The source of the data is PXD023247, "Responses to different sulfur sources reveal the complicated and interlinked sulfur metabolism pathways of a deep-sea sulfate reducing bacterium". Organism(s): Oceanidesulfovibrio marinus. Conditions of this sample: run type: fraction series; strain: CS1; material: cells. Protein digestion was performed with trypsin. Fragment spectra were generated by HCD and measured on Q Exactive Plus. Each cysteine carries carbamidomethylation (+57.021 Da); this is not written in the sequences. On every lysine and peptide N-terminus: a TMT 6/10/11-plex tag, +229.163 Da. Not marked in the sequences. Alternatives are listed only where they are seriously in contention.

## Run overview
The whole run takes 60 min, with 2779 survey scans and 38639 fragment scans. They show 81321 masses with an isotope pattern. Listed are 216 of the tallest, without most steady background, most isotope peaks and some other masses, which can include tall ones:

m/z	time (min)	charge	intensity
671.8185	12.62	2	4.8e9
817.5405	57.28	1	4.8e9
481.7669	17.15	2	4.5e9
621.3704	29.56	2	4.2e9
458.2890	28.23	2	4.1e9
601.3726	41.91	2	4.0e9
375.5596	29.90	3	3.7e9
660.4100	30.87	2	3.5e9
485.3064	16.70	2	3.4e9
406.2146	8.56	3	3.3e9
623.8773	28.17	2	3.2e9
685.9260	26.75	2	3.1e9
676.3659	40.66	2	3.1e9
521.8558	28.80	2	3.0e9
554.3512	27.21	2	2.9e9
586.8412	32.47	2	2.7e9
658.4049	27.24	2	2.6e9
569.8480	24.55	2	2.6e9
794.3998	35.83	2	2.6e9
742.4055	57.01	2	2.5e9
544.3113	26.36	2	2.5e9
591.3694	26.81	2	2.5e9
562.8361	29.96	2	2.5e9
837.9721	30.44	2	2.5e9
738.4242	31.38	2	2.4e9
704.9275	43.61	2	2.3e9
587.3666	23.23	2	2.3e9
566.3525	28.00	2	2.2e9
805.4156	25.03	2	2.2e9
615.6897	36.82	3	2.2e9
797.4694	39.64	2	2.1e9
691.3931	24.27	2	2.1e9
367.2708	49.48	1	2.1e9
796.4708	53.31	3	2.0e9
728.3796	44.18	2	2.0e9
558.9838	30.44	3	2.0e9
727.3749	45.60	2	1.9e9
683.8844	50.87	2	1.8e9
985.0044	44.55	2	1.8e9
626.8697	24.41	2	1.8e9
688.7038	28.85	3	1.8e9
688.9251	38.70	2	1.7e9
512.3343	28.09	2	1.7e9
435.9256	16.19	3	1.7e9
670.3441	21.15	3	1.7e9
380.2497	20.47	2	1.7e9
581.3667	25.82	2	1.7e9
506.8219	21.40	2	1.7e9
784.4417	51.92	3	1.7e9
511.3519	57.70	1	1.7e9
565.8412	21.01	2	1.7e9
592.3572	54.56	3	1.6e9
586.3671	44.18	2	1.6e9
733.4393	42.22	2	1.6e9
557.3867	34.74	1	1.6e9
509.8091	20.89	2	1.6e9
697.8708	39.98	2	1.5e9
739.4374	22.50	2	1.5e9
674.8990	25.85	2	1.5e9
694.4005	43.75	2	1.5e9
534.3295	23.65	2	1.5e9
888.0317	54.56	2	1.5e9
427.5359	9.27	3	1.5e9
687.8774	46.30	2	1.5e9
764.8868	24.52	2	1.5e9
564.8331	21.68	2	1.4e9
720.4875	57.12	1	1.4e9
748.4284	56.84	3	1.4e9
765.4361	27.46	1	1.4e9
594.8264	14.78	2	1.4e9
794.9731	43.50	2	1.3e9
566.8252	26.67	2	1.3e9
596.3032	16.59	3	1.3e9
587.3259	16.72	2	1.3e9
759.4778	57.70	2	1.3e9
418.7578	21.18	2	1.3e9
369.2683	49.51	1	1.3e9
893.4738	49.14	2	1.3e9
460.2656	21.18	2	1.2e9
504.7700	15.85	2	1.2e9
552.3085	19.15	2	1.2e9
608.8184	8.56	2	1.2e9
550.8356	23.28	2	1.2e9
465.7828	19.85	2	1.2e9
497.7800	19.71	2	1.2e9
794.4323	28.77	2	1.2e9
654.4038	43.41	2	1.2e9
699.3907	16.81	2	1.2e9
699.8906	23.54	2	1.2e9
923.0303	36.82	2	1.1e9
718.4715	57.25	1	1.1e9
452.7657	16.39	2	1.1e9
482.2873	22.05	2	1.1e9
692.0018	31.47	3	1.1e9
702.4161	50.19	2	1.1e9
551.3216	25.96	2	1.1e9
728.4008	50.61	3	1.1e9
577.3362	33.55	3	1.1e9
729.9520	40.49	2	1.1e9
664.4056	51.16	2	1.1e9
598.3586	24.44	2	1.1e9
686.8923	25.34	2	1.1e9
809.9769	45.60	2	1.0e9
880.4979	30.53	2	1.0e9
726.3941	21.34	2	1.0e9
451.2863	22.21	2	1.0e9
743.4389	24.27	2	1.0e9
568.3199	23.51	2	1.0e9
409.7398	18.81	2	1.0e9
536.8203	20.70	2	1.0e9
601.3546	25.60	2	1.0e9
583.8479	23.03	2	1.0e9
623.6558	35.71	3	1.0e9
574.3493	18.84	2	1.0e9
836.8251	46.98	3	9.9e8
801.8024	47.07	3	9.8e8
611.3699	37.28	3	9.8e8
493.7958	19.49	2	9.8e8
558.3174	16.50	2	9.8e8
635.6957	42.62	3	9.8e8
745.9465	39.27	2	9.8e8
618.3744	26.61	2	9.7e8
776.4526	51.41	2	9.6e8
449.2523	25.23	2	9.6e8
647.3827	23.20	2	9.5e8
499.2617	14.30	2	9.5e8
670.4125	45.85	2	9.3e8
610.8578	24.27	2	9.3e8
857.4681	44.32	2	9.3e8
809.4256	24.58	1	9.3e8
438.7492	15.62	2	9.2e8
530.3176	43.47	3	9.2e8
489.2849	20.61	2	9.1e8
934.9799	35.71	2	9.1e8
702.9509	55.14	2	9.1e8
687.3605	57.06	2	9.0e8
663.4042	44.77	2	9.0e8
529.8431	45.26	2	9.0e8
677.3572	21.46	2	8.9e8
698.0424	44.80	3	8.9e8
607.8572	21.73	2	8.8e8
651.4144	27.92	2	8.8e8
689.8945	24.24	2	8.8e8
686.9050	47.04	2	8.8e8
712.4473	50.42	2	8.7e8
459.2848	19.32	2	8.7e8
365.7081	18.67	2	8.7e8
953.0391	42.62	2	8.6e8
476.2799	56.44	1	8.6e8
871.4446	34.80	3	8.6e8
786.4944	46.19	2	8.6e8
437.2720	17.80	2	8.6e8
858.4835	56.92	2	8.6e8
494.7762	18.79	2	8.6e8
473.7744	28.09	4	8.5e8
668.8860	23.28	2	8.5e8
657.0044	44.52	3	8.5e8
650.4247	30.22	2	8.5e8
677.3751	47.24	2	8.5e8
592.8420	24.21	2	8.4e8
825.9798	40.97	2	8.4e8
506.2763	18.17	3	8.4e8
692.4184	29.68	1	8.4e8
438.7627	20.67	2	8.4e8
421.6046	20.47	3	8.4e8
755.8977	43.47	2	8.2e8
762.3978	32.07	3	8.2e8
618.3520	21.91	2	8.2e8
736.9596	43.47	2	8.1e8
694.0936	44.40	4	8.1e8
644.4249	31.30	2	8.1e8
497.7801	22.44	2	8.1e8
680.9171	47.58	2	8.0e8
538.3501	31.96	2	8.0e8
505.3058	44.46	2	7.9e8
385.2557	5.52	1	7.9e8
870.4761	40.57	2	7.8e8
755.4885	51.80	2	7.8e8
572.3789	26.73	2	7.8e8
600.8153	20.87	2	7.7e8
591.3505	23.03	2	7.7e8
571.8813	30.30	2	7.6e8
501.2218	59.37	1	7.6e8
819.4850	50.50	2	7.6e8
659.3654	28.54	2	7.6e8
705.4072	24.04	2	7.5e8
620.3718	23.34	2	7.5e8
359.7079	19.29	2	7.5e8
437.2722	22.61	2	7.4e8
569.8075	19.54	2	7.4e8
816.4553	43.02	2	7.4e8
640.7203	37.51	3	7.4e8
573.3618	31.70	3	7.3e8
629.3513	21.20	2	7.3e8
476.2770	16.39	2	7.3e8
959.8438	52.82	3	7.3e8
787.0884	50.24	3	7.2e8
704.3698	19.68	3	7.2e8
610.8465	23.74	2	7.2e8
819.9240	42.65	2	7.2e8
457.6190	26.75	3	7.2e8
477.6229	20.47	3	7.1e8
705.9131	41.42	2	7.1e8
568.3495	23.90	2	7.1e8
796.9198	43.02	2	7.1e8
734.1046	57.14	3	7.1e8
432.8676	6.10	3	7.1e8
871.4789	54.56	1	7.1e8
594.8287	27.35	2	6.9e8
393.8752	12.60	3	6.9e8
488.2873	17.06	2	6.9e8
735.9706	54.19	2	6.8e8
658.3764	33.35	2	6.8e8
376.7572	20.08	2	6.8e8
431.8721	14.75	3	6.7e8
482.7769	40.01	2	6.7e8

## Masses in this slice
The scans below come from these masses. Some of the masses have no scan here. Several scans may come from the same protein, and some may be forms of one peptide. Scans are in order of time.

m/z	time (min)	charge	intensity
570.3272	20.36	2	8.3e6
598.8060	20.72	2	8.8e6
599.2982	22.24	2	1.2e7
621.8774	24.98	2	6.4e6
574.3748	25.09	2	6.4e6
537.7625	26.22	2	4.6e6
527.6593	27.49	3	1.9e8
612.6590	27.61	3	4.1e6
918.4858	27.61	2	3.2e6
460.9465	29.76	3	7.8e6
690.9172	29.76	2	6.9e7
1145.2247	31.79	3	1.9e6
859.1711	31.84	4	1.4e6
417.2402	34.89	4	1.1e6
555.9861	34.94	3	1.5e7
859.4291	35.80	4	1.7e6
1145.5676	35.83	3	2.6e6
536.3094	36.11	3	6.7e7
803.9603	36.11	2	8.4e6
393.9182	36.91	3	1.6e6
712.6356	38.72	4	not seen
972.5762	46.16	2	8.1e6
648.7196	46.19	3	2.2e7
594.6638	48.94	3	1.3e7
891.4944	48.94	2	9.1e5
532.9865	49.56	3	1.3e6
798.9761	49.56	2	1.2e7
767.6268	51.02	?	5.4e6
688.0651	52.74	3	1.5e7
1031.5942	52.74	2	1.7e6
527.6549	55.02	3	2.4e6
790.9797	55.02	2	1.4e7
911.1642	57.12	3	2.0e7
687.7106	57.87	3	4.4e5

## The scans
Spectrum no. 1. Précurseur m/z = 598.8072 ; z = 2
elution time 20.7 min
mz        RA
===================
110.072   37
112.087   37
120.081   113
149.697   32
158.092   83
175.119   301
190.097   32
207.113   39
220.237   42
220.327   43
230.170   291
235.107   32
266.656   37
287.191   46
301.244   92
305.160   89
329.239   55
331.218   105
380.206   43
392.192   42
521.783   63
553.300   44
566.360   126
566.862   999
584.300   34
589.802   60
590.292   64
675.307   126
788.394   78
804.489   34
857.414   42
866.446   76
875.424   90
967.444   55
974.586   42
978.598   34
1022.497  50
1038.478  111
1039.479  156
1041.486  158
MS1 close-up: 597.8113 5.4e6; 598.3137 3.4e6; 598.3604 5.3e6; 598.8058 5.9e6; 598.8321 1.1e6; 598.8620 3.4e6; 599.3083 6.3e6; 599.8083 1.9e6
Possible peptides:
- GGNGCLSFR | 0.99
Fragment ions: y1 175.119, whole tag 230.170, b5 675.307, imm F 120.081, b7 875.424, y2-NH3 305.160, y1-NH3 158.092, b6 788.394, prec-NH3(2+) 590.292, prec-H2O(2+) 589.802, b8 1022.497, b1 287.191, y3-NH3 392.192, b7-H2O 857.414, imm R-NH3 112.087

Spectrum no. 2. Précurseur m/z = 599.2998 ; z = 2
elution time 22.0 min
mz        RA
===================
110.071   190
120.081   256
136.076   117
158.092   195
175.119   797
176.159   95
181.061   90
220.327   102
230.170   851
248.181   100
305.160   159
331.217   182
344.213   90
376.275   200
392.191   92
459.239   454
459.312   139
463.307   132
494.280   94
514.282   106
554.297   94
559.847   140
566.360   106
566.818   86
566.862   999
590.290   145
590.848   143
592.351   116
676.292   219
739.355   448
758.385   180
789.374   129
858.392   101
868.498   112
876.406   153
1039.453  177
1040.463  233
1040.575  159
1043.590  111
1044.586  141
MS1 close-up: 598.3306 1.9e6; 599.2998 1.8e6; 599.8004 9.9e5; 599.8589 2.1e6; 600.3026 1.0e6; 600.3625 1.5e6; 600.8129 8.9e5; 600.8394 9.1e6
Relative to scan 1, the neutral mass is about 0.99 Da heavier. The peaks in common include that scan's y1. Moved by the same mass: scan 1's b5 to 676.292, b6 to 789.374, b7 to 876.406.
Possible peptides:
- GGN(deam)GCLSFR | 0.99
Fragment ions: whole tag 230.170, y1 175.119, b3 459.239, y6 739.355, imm F 120.081, b5 676.292, y1-NH3 158.092, y2-NH3 305.160, b7 876.406, prec-H2O(2+) 590.290, b6 789.374, b7-H2O 858.392, y3-NH3 392.191, b2 344.213

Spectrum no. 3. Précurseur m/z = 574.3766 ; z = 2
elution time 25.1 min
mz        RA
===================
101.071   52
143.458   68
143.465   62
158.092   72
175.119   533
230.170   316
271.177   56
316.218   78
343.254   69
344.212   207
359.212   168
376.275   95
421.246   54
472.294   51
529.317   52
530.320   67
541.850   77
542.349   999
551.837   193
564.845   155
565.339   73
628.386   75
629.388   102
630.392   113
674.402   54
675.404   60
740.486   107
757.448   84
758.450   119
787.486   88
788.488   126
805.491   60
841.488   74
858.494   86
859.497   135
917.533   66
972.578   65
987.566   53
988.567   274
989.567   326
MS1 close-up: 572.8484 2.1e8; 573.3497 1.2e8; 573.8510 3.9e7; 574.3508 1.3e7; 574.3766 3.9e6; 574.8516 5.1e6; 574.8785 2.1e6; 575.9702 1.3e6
Possible peptides:
- LVSATAK | 0.90
Fragment ions: whole tag 230.170, y1 376.275, y6-H2O 787.486, b1 343.254, y6 805.491

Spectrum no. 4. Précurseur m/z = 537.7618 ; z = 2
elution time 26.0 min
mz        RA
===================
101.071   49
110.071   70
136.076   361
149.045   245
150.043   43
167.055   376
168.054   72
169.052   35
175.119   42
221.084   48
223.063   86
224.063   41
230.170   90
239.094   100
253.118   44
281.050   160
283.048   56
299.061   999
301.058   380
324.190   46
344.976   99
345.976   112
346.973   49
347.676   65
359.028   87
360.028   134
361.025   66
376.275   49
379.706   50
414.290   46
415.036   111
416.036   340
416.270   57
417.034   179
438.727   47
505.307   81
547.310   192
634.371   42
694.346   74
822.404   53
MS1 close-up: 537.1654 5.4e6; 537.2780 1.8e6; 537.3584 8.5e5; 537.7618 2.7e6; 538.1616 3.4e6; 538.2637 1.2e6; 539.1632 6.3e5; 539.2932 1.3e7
Possible peptides:
- SVMM(ox)QYA | 0.90
Fragment ions: imm Y 136.076, b3 547.310, whole tag 230.170, b4 694.346, b2 416.270, b5 822.404, imm Q 101.071, y2 253.118

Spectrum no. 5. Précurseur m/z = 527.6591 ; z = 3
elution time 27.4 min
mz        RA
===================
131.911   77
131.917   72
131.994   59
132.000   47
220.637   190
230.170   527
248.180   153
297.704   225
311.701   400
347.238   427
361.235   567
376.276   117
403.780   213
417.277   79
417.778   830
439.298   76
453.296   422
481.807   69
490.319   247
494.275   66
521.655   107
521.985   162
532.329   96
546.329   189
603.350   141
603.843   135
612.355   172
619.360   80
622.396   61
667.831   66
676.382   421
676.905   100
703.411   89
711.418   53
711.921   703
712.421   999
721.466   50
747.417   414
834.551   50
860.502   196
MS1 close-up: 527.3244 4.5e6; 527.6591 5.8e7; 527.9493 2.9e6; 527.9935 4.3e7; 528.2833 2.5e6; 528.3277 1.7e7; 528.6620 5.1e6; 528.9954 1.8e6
Possible peptides:
- LFEGAMLTLK | 0.55
Fragment ions: y5(2+) 417.778, whole tag 230.170, y6(2+) 453.296, b4 676.382, b5 747.417, b2 490.319, y8(2+) 546.329, prec-NH3(3+) 521.985, y1 376.276, prec-H2O(3+) 521.655, b3 619.360, y7(2+) 481.807

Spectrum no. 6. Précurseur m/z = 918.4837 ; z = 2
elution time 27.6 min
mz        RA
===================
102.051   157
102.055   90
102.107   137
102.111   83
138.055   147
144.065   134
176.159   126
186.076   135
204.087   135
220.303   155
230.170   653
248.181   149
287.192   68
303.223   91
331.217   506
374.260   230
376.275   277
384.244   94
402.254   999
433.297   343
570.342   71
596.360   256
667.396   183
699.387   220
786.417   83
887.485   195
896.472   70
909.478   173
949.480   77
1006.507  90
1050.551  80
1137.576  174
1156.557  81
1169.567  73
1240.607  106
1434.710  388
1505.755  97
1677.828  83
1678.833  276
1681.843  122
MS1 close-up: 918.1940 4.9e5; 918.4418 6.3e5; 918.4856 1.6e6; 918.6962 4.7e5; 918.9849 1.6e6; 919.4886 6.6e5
Possible peptides:
- TAPAESYGYAYGK | 0.99
Fragment ions: b2 402.254, whole tag 230.170, b1 331.217, y11 1434.710, y2 433.297, y1 376.275, y3 596.360, a2 374.260, b5 699.387, y6 887.485, y4 667.396, y8 1137.576, prec-H2O(2+) 909.478, b10 1240.607, y12 1505.755, b2-H2O 384.244, a1 303.223, b8 1006.507, imm E 102.055, b6 786.417, y7 1050.551, b7 949.480, b9 1169.567, b4 570.342

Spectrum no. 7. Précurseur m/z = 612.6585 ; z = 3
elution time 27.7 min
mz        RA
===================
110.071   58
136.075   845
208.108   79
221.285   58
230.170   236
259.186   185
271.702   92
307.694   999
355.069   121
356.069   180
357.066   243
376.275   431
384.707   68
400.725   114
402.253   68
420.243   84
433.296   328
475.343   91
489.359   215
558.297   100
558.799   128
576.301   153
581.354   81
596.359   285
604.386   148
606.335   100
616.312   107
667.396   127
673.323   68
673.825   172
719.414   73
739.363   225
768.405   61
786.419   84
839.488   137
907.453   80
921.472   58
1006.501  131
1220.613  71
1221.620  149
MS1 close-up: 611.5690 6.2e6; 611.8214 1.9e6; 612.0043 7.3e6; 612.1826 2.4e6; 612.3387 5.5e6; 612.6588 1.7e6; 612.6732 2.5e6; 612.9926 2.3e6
The same neutral mass as scan 6, at another charge and at about the same time. Shared peaks include scan 6's b2, b6, b8, y1, y2, y3 and y4.
Possible peptides:
- TAPAESYGYAYGK | 0.99
Fragment ions: imm Y 136.075, y1 376.275, y2 433.296, y3 596.359, whole tag 230.170, b8 1006.501, y4 667.396, b6 786.419, b2 402.253, b6-H2O 768.405
Further peaks fit a co-eluting peptide: RLDGEISDDDLK, charge 3, m/z 612.00; its peaks: y2 489.359, y3 604.386, y4 719.414, y6 921.472, y9 1220.613

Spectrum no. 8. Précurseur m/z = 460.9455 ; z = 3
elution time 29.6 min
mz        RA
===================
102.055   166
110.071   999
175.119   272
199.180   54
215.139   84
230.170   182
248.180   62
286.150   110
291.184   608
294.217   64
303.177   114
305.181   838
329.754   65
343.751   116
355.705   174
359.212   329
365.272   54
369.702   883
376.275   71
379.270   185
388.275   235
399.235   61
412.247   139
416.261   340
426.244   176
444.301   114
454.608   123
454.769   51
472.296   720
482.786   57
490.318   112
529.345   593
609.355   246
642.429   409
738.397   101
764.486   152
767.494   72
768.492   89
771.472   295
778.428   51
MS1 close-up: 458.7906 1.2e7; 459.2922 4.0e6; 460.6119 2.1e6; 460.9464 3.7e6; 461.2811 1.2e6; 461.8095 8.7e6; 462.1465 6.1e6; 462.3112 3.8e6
Possible peptides:
- EIHEILLQR as its M+1 isotope | 0.90
Fragment ions: imm H 110.071, b4(2+) 369.702, b3(2+) 305.181, b2 472.296, y4 529.345, y5 642.429, y3 416.261, b1 359.212, y6 771.472, y1 175.119, b3 609.355, whole tag 230.170, b5(2+) 426.244, imm E 102.055, prec-H2O(3+) 454.608, a2 444.301, y2 303.177, y2-NH3 286.150, b4 738.397, y3-NH3 399.235, b6(2+) 482.786, y7(2+) 454.769

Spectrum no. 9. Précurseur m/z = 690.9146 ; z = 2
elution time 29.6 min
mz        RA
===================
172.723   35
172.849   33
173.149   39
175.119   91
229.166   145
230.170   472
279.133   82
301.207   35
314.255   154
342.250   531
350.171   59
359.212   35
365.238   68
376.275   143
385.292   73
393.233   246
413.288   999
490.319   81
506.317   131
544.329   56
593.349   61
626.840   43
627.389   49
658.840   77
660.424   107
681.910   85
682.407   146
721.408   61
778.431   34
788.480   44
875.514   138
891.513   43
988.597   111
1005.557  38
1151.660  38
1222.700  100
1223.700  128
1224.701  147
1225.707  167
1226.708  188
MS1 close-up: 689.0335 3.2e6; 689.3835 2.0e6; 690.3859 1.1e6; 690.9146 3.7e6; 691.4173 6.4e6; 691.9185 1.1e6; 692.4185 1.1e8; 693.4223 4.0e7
Possible peptides:
- YLSQGLNK | 0.99
Fragment ions: whole tag 230.170, b1 393.233, prec-NH3(2+) 682.407, y1 376.275, y6 875.514, b2 506.317, y7 988.597, y4 660.424, prec-H2O(2+) 681.910, y2 490.319, a1 365.238, b4 721.408, b3 593.349, y5 788.480, b6 891.513, b7 1005.557, b5 778.431

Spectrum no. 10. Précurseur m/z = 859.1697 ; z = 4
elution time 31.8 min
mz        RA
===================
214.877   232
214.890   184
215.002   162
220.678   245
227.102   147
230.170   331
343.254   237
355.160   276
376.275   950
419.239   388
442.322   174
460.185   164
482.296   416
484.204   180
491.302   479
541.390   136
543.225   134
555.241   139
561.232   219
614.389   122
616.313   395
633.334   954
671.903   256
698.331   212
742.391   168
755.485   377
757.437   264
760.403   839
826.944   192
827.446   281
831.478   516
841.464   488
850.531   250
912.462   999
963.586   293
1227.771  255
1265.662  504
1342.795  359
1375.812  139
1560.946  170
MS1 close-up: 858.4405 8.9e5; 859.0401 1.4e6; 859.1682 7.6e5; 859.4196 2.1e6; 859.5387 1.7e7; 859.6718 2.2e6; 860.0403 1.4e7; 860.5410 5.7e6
Possible peptides:
- QEEPQAPEQEAAAPSM(ox)QTPPGEQPAAVPFR | 0.60
Fragment ions: b6 912.462, y12(2+) 633.334, y12 1265.662, b3 616.313, y3 419.239, whole tag 230.170, int. EPQ 355.160, y7 757.437, int. PSM(ox)QT 561.232, int. EEPQ 484.204, int. PSM(ox)Q 460.185, int. PEQEA 555.241
Further peaks fit a co-eluting peptide: IVVVDKDDK, charge 2, m/z 859.54; its peaks: y1 376.275, b2 442.322, y2 491.302, b3 541.390, b5 755.485, y4 963.586, b7 1227.771, b8 1342.795, y8 1375.812

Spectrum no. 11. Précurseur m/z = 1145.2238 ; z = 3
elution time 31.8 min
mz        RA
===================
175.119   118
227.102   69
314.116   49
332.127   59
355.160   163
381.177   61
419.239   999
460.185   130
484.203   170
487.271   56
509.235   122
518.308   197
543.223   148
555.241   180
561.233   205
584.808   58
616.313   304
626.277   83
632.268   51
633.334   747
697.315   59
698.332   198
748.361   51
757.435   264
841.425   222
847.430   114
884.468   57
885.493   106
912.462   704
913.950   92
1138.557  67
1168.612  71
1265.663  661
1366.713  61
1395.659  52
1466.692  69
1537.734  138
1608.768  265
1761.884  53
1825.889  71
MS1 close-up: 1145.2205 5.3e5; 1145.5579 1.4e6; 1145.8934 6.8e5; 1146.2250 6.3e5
Possible peptides:
- QEEPQAPEQEAAAPSM(ox)QTPPGEQPAAVPFR | 0.99
Fragment ions: y3 419.239, y12(2+) 633.334, b6 912.462, y12 1265.663, b3 616.313, b13 1608.768, y7 757.435, b5 841.425, int. PSM(ox)QT 561.233, y4 518.308, int. PEQEA 555.241, int. EEPQ 484.203, int. EPQ 355.160, b12 1537.734, int. PSM(ox)Q 460.185, int. PPGEQ 509.235, y1 175.119, y8 885.493, int. PEQEAA 626.277, y17 1825.889, y11 1168.612, b11 1466.692, int. EP 227.102, b8 1138.557, int. PPGE 381.177, y13 1366.713, int. PSM(ox) 332.127, y11(2+) 584.808, a6 884.468, b2 487.271, y17-CH4SO 1761.884, b10 1395.659, int. PSM(ox)-H2O 314.116

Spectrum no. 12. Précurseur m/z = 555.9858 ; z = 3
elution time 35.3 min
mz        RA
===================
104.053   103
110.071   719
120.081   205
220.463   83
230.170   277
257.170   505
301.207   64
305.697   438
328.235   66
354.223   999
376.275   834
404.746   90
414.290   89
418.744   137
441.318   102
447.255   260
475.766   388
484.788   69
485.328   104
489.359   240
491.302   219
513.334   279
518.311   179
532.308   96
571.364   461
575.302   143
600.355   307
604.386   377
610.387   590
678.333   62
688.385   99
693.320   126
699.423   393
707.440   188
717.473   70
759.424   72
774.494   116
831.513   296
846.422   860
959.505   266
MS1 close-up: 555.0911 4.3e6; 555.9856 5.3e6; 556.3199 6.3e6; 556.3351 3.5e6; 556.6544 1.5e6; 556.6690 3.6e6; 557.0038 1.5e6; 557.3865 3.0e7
Possible peptides:
- ALADMDLPPHK | 0.99
Fragment ions: y4(2+) 354.223, b6 846.422, y1 376.275, imm H 110.071, y3 610.387, y2(2+) 257.170, y3(2+) 305.697, b4 600.355, y2 513.334, whole tag 230.170, b7 959.505, y4 707.440, b3 485.328, imm M 104.053, b2 414.290, b1 301.207
Further peaks fit a co-eluting peptide: LIDQHGGILDK, charge 3, m/z 556.33; its peaks: y2 491.302, b3 571.364, y3 604.386, b4 699.423, y4 717.473, y5 774.494, y6 831.513

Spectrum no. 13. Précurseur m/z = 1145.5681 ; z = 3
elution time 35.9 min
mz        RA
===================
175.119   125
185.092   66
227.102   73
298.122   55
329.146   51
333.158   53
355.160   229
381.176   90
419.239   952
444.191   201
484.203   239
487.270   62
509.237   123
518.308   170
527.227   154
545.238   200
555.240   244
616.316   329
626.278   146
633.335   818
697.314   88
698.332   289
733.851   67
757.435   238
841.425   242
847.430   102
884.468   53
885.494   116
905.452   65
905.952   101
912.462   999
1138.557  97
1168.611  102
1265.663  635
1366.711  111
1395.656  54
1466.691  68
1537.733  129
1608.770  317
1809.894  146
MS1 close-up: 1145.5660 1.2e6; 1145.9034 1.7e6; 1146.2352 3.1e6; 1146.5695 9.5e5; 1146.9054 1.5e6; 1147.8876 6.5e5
Possible peptides:
- QEEPQAPEQEAAAPSM(ox)QTPPGEQPAAVPFR as its M+1 isotope | 0.85
Fragment ions: b6 912.462, y3 419.239, y12(2+) 633.335, y12 1265.663, b3 616.316, b13 1608.770, int. PEQEA 555.240, b5 841.425, int. EEPQ 484.203, y7 757.435, int. EPQ 355.160, y4 518.308, int. PEQEAA 626.278, b12 1537.733, y1 175.119, int. PPGEQ 509.237, y8 885.494, y13 1366.711, y11 1168.611, b8 1138.557, int. PPGE 381.176, int. EP 227.102, b11 1466.691, int. PS 185.092, b2 487.270, b10 1395.656, a6 884.468, int. QEA 329.146

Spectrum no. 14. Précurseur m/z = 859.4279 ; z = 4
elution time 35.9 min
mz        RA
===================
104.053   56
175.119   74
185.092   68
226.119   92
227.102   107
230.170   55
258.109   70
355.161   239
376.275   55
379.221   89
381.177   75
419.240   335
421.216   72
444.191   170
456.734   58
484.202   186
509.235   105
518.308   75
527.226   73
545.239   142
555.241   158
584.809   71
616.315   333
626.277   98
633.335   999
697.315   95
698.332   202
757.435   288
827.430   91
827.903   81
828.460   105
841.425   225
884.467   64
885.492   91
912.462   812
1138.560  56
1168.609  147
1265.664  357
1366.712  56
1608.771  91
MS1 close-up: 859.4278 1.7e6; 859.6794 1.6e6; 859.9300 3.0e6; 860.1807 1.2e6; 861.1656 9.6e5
Possible peptides:
- QEEPQAPEQEAAAPSM(ox)QTPPGEQPAAVPFR as its M+1 isotope | 0.85
Fragment ions: y12(2+) 633.335, b6 912.462, y12 1265.664, y3 419.240, b3 616.315, y7 757.435, int. EPQ 355.161, b5 841.425, int. EEPQ 484.202, int. PEQEA 555.241, y11 1168.609, int. EP 227.102, int. PPGEQ 509.235, int. PEQEAA 626.277, int. PQ 226.119, b13 1608.771, y8 885.492, y7(2+) 379.221, int. PPGE 381.177, y4 518.308, y1 175.119, y11(2+) 584.809, int. EQ 258.109, int. PS 185.092, a6 884.467, b8 1138.560, y13 1366.712, imm M 104.053, whole tag 230.170

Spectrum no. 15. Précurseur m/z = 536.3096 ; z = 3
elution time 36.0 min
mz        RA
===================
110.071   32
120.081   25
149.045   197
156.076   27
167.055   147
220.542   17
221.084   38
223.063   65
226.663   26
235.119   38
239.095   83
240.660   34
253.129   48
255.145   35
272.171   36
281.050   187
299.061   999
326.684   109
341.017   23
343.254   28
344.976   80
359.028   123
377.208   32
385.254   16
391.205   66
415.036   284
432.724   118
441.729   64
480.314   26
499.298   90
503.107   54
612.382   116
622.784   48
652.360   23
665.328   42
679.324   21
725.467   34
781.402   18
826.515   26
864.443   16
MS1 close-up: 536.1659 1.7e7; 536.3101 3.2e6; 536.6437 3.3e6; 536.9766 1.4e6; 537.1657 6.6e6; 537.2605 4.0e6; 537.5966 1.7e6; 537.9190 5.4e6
Possible peptides:
- LHGDETLLNLPR | 0.99
Fragment ions: b6-H2O(2+) 432.724, y5 612.382, b4(2+) 326.684, y4 499.298, b5(2+) 391.205, b6(2+) 441.729, y2 272.171, y2-NH3 255.145, y6 725.467, b2(2+) 240.660, imm H 110.071, b1 343.254, y7 826.515, b2 480.314, b4 652.360, b5 781.402, y3 385.254, b6-H2O 864.443

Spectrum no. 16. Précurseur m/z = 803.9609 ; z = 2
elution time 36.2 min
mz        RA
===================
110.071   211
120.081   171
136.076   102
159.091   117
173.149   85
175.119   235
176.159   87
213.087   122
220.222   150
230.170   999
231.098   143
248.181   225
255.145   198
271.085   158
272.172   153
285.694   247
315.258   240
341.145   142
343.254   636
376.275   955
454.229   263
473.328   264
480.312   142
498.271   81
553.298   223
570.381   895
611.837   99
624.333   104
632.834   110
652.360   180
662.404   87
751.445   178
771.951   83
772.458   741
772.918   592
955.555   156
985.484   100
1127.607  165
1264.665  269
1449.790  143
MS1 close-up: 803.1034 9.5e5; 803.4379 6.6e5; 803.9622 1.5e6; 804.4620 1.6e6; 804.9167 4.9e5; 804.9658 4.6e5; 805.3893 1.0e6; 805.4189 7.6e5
Same neutral mass as scan 15, in a different charge state and at about the same time. Shared peaks include scan 15's b1, b2, b4 and y2.
Possible peptides:
- LHGDETLLNLPR | 0.99
Fragment ions: whole tag 230.170, b1 343.254, y11 1264.665, a1 315.258, y1 175.119, imm H 110.071, y2-NH3 255.145, b4 652.360, y10 1127.607, y8 955.555, y2 272.172, b2 480.312, y11(2+) 632.834, b9(2+) 611.837, b7(2+) 498.271

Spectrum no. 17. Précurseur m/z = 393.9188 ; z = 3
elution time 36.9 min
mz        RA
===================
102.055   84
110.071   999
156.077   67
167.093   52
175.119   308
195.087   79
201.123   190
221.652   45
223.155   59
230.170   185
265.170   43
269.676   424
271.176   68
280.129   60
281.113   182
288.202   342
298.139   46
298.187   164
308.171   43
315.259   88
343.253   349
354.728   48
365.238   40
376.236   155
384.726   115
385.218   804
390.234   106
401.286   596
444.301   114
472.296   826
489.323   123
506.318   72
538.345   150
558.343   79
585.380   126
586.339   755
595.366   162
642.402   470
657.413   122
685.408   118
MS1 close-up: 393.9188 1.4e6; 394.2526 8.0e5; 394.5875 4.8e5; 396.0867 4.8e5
Possible peptides:
- LELGHILR | 0.99
Fragment ions: imm H 110.071, b2 472.296, y3 401.286, b4 642.402, y4(2+) 269.676, b1 343.253, y2 288.202, y1 175.119, whole tag 230.170, y5(2+) 298.187, y5 595.366, y4 538.345, b3 585.380, a2 444.301, b5(2+) 390.234, a1 315.259, imm E 102.055, int. GH 195.087, y2-NH3 271.176, int. GH-CO 167.093, y6(2+) 354.728, int. LGH 308.171

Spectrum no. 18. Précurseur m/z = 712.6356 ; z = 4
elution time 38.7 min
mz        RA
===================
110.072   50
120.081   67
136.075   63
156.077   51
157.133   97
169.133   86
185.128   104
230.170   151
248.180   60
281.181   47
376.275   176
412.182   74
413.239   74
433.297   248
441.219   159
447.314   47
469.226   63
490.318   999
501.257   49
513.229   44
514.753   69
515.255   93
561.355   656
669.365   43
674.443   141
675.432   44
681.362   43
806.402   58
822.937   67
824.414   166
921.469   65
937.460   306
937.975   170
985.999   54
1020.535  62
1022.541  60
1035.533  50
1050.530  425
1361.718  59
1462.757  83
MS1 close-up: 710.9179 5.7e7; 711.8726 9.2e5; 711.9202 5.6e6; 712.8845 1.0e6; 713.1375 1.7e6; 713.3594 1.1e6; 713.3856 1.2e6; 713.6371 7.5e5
Possible peptides: no reliable match

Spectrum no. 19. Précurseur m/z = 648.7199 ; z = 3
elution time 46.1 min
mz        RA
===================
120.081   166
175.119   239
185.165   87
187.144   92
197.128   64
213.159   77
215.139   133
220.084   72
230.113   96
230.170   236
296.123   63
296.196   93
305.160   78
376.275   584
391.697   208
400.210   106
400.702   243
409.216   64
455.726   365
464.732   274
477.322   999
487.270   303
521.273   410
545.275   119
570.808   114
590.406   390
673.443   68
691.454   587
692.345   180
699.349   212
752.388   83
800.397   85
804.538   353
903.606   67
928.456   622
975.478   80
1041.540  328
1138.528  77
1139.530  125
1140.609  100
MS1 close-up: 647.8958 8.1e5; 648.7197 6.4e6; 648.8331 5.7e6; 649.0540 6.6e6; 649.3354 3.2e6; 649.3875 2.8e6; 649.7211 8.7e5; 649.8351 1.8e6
Possible peptides:
- QEPDTQLVITLTK | 0.99
Fragment ions: y2 477.322, b6 928.456, y4 691.454, y1 376.275, y3 590.406, y5 804.538, b7 1041.540, b2 487.270, whole tag 230.170, b4 699.349, int. IT 215.139, b8 1140.609, int. TQ 230.113, int. IT-CO 187.144, int. LV-CO 185.165, b5 800.397, int. LV 213.159, y4-H2O 673.443, y6 903.606, int. IT-H2O 197.128
Further peaks fit a co-eluting peptide: GEEFPWFR, charge 2, m/z 648.83; its peaks: y1 175.119, b3 545.275, b4 692.345, y5 752.388, b6 975.478

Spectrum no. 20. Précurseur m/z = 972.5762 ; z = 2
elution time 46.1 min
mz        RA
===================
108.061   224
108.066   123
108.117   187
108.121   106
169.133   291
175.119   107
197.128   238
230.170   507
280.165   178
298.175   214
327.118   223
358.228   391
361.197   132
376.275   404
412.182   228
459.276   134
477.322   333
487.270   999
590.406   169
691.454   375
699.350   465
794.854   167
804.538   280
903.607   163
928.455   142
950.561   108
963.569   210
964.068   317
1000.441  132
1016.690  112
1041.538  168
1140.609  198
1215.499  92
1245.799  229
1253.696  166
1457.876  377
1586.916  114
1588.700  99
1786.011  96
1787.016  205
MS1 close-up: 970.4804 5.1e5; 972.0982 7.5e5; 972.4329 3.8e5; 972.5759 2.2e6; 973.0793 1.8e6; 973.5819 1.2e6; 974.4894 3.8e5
The same neutral mass as scan 19, at another charge and at about the same time. The peaks in common include scan 19's b7, b8, y1, y2, y3, y4, y5 and y6.
Possible peptides:
- QEPDTQLVITLTK | 0.99
Fragment ions: b2 487.270, whole tag 230.170, b4 699.350, y1 376.275, b1 358.228, y11 1457.876, y4 691.454, y2 477.322, prec-NH3(2+) 964.068, y5 804.538, y9 1245.799, prec-H2O(2+) 963.569, b8 1140.609, y3 590.406, b7 1041.538, b9 1253.696, y6 903.607, b6 928.455, a2 459.276, y12 1586.916, y7 1016.690

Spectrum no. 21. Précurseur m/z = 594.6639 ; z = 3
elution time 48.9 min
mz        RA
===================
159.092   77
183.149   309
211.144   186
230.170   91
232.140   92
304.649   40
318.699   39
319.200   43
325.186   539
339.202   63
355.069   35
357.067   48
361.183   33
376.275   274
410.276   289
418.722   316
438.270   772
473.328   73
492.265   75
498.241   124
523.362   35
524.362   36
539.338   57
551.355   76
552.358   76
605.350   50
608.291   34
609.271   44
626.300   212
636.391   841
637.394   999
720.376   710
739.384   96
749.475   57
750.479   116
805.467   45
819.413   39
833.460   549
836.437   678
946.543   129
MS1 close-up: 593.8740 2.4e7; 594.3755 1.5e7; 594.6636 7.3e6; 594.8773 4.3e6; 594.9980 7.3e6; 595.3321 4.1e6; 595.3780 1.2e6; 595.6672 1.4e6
Possible peptides:
- FDLDLIPIQHEGR | 0.99
Fragment ions: b4 720.376, y7 836.437, b5 833.460, y7(2+) 418.722, y5 626.300, b6 946.543, y4 498.241, y6 739.384, y2 232.140, whole tag 230.170, b2 492.265, int. PIQ 339.202, b3 605.350, a5 805.467, y5-NH3 609.271, y5-H2O(2+) 304.649, y7-NH3 819.413, y5-H2O 608.291, y3 361.183

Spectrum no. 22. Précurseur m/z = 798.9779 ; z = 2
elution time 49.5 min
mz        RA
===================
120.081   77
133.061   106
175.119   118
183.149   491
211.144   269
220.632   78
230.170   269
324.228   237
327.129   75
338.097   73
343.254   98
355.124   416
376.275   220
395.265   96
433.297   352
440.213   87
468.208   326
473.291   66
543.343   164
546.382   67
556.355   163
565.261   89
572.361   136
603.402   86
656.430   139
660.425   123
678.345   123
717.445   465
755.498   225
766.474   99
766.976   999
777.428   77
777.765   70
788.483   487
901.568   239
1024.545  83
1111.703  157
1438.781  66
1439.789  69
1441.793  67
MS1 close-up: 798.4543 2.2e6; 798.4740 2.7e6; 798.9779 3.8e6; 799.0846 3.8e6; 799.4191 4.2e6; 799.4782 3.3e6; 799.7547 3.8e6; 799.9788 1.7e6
Possible peptides:
- LFEGAM(ox)LTLK | 0.55
Fragment ions: prec-CH4SO(2+) 766.976, whole tag 230.170, y1 376.275, b1 343.254, imm F 120.081

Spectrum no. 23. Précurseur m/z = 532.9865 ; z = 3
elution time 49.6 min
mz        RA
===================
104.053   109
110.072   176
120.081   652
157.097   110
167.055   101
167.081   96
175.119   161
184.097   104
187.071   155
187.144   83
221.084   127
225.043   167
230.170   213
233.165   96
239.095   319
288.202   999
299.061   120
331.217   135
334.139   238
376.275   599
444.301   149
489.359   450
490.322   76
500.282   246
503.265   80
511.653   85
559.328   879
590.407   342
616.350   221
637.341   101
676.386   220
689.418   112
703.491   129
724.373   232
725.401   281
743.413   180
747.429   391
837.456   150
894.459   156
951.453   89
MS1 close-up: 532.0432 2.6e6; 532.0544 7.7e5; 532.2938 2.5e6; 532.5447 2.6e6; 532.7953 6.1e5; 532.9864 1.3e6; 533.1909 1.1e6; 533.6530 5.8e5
Possible peptides:
- LFEGAM(ox)LTLK | 0.99
Fragment ions: imm F 120.081, y1 376.275, y2 489.359, b5 747.429, y3 590.407, int. FEG 334.139, b4 676.386, whole tag 230.170, b6 894.459, y4 703.491, imm M 104.053, prec-CH4SO(3+) 511.653, b2 490.322

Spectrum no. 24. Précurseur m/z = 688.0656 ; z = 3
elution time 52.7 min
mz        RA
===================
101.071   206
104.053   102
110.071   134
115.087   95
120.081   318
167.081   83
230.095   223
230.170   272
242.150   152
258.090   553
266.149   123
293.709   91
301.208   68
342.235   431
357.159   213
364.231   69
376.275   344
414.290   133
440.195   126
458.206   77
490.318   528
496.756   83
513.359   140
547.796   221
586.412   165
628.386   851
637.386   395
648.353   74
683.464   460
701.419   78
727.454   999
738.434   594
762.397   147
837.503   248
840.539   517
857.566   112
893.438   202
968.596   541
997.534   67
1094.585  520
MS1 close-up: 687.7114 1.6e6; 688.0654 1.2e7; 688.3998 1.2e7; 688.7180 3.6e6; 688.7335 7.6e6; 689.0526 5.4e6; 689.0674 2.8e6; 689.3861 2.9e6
Possible peptides:
- ALVDVLQPCVTFNK | 0.99
Fragment ions: b5 727.454, b4 628.386, y4 738.434, int. PC 258.090, b7 968.596, y2 490.318, y7 1094.585, b6 840.539, y3 637.386, y1 376.275, imm F 120.081, whole tag 230.170, y5 837.503, int. PC-CO 230.095, y7(2+) 547.796, int. PCV 357.159, imm Q 101.071, int. LQ 242.150, b3 513.359, b2 414.290, int. PCVT 458.206, b1 301.208, y6 997.534

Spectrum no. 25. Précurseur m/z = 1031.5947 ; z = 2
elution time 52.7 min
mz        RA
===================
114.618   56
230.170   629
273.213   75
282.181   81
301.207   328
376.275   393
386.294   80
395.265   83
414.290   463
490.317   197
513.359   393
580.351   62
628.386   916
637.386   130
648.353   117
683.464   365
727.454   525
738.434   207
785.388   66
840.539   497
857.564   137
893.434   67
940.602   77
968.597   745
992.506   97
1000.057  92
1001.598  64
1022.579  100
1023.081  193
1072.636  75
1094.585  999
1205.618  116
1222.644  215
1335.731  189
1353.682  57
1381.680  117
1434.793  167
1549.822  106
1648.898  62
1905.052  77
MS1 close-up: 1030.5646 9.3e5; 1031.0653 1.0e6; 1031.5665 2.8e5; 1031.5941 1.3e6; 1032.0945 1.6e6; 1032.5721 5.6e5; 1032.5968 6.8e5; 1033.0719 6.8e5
The same neutral mass as scan 24, in a different charge state and at about the same time. Shared peaks include scan 24's b5, b6, b7, y1, y2, y3, y4 and y7.
Possible peptides:
- ALVDVLQPCVTFNK | 0.99
Fragment ions: y7 1094.585, b4 628.386, b7 968.597, whole tag 230.170, b5 727.454, b6 840.539, b2 414.290, y1 376.275, b3 513.359, b1 301.207, y8 1222.644, y4 738.434, y2 490.317, prec-NH3(2+) 1023.081, y9 1335.731, y10 1434.793, y3 637.386, y8-NH3 1205.618, y11 1549.822, prec-H2O(2+) 1022.579, a2 386.294, a7 940.602, a1 273.213, y12 1648.898

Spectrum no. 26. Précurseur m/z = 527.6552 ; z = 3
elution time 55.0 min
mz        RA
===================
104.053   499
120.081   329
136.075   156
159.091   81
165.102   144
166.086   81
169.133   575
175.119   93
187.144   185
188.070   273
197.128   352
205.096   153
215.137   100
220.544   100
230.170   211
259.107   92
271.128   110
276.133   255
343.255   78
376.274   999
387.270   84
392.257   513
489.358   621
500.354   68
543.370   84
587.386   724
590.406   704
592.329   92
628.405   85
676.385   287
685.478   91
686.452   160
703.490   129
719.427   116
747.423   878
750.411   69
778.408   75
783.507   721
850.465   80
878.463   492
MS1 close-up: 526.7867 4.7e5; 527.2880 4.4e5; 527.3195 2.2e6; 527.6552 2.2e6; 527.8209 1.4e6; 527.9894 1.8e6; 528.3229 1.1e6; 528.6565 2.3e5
Against scan 23, this peptide measures about 15.99 Da lighter. Shared peaks include that scan's b4, b5, y1, y2, y3 and y4. Shifted by that mass: that scan's b6 to 878.463.
Possible peptides:
- LFEGAMLTLK | 0.99
Fragment ions: y1 376.274, b5 747.423, y3 590.406, y2 489.358, imm M 104.053, b6 878.463, int. LT-H2O 197.128, imm F 120.081, b4 676.385, whole tag 230.170, int. LT-CO 187.144, y4 703.490, a5 719.427, int. LT 215.137, y4-H2O 685.478, a6 850.465, b1 343.255

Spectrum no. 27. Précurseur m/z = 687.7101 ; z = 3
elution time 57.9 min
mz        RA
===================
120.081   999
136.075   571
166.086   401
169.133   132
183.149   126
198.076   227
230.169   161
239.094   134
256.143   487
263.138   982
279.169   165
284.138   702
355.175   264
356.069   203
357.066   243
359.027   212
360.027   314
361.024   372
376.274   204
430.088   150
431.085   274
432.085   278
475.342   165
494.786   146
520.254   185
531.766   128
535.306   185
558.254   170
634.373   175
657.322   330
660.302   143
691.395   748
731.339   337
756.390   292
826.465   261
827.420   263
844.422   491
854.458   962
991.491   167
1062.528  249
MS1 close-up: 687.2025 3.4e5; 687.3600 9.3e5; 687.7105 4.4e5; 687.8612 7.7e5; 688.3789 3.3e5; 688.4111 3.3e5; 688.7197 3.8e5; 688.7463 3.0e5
Possible peptides:
- DEADALFAPLLGSGPVLF | 0.90
Fragment ions: imm F 120.081, b6 844.422, y1 166.086, b5 731.339, b8 1062.528, b7 991.491, y2 279.169, whole tag 230.169, b4 660.302

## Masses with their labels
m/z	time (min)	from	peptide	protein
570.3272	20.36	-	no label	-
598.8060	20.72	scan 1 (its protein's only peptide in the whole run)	GGNGCLSFR	obg (rests on one peptide)
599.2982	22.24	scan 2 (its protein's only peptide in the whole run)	GGN(deam)GCLSFR	obg (rests on one peptide)
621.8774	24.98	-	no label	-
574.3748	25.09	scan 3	LVSATAK	AMIN domain-containing protein (A0A6P1ZC36)
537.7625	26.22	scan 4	SVMM(ox)QYA	2-oxoacid:ferredoxin oxidoreductase subunit beta (A0ABX6NB01)
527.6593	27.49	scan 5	LFEGAMLTLK (uncertain)	Flavodoxin family protein (A0A6P1ZBE6), if the peptide is right
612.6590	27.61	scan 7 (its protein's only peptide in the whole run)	TAPAESYGYAYGK	Polysaccharide biosynthesis protein (A0A6M4XJ81) (rests on one peptide)
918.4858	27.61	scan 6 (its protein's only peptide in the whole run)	TAPAESYGYAYGK	Polysaccharide biosynthesis protein (A0A6M4XJ81) (rests on one peptide)
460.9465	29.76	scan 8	EIHEILLQR as its M+1 isotope	-
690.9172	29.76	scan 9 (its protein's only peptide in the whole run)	YLSQGLNK	DUF169 domain-containing protein (A0A6P1ZJ98) (rests on one peptide)
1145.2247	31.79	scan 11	QEEPQAPEQEAAAPSM(ox)QTPPGEQPAAVPFR	AMIN domain-containing protein (A0A6P1ZC36)
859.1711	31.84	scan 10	QEEPQAPEQEAAAPSM(ox)QTPPGEQPAAVPFR (uncertain)	AMIN domain-containing protein (A0A6P1ZC36), if the peptide is right
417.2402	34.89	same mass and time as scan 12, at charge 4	ALADMDLPPHK	2-oxoacid:ferredoxin oxidoreductase subunit beta (A0ABX6NB01)
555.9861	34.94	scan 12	ALADMDLPPHK	2-oxoacid:ferredoxin oxidoreductase subunit beta (A0ABX6NB01)
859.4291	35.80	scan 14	QEEPQAPEQEAAAPSM(ox)QTPPGEQPAAVPFR as its M+1 isotope	AMIN domain-containing protein (A0A6P1ZC36)
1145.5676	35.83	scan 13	QEEPQAPEQEAAAPSM(ox)QTPPGEQPAAVPFR as its M+1 isotope	AMIN domain-containing protein (A0A6P1ZC36)
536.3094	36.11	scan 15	LHGDETLLNLPR	Flavodoxin family protein (A0A6P1ZBE6)
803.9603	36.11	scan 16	LHGDETLLNLPR	Flavodoxin family protein (A0A6P1ZBE6)
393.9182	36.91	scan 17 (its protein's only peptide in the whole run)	LELGHILR	Uncharacterized protein (A0A6P1ZMG1) (rests on one peptide)
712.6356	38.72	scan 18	no label	-
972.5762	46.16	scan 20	QEPDTQLVITLTK	AMIN domain-containing protein (A0A6P1ZC36)
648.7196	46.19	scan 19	QEPDTQLVITLTK	AMIN domain-containing protein (A0A6P1ZC36)
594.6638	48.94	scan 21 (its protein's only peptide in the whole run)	FDLDLIPIQHEGR	amrB (rests on one peptide)
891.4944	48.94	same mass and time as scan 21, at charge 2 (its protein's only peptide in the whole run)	FDLDLIPIQHEGR	amrB (rests on one peptide)
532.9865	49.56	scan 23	LFEGAM(ox)LTLK	Flavodoxin family protein (A0A6P1ZBE6)
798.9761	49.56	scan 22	LFEGAM(ox)LTLK (uncertain)	Flavodoxin family protein (A0A6P1ZBE6), if the peptide is right
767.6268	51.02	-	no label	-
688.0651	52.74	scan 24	ALVDVLQPCVTFNK	2-oxoacid:ferredoxin oxidoreductase subunit beta (A0ABX6NB01)
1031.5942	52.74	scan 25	ALVDVLQPCVTFNK	2-oxoacid:ferredoxin oxidoreductase subunit beta (A0ABX6NB01)
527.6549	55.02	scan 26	LFEGAMLTLK	Flavodoxin family protein (A0A6P1ZBE6)
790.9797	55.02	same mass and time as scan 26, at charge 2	LFEGAMLTLK	Flavodoxin family protein (A0A6P1ZBE6)
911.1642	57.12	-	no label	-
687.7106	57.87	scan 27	DEADALFAPLLGSGPVLF	Flavodoxin family protein (A0A6P1ZBE6)

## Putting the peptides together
- Scans 3, 11, 13, 14, 19 and 20: 3 peptides of AMIN domain-containing protein (DQK91_19250, A0A6P1ZC36). These scans cover residues 68-97, 192-198 and 279-291 of its 292 residues. Scan 10 may belong here too.
- Scans 4, 12, 24 and 25: 3 peptides of 2-oxoacid:ferredoxin oxidoreductase subunit beta (E8L03_02000, A0ABX6NB01). These scans cover residues 30-40, 190-203 and 276-282 of its 282 residues.
- Scans 15, 16, 23, 26 and 27: 3 peptides of Flavodoxin family protein (DQK91_20205, A0A6P1ZBE6). These scans cover residues 66-83, 111-122 and 139-148 of its 199 residues. Scans 5 and 22 may belong here too.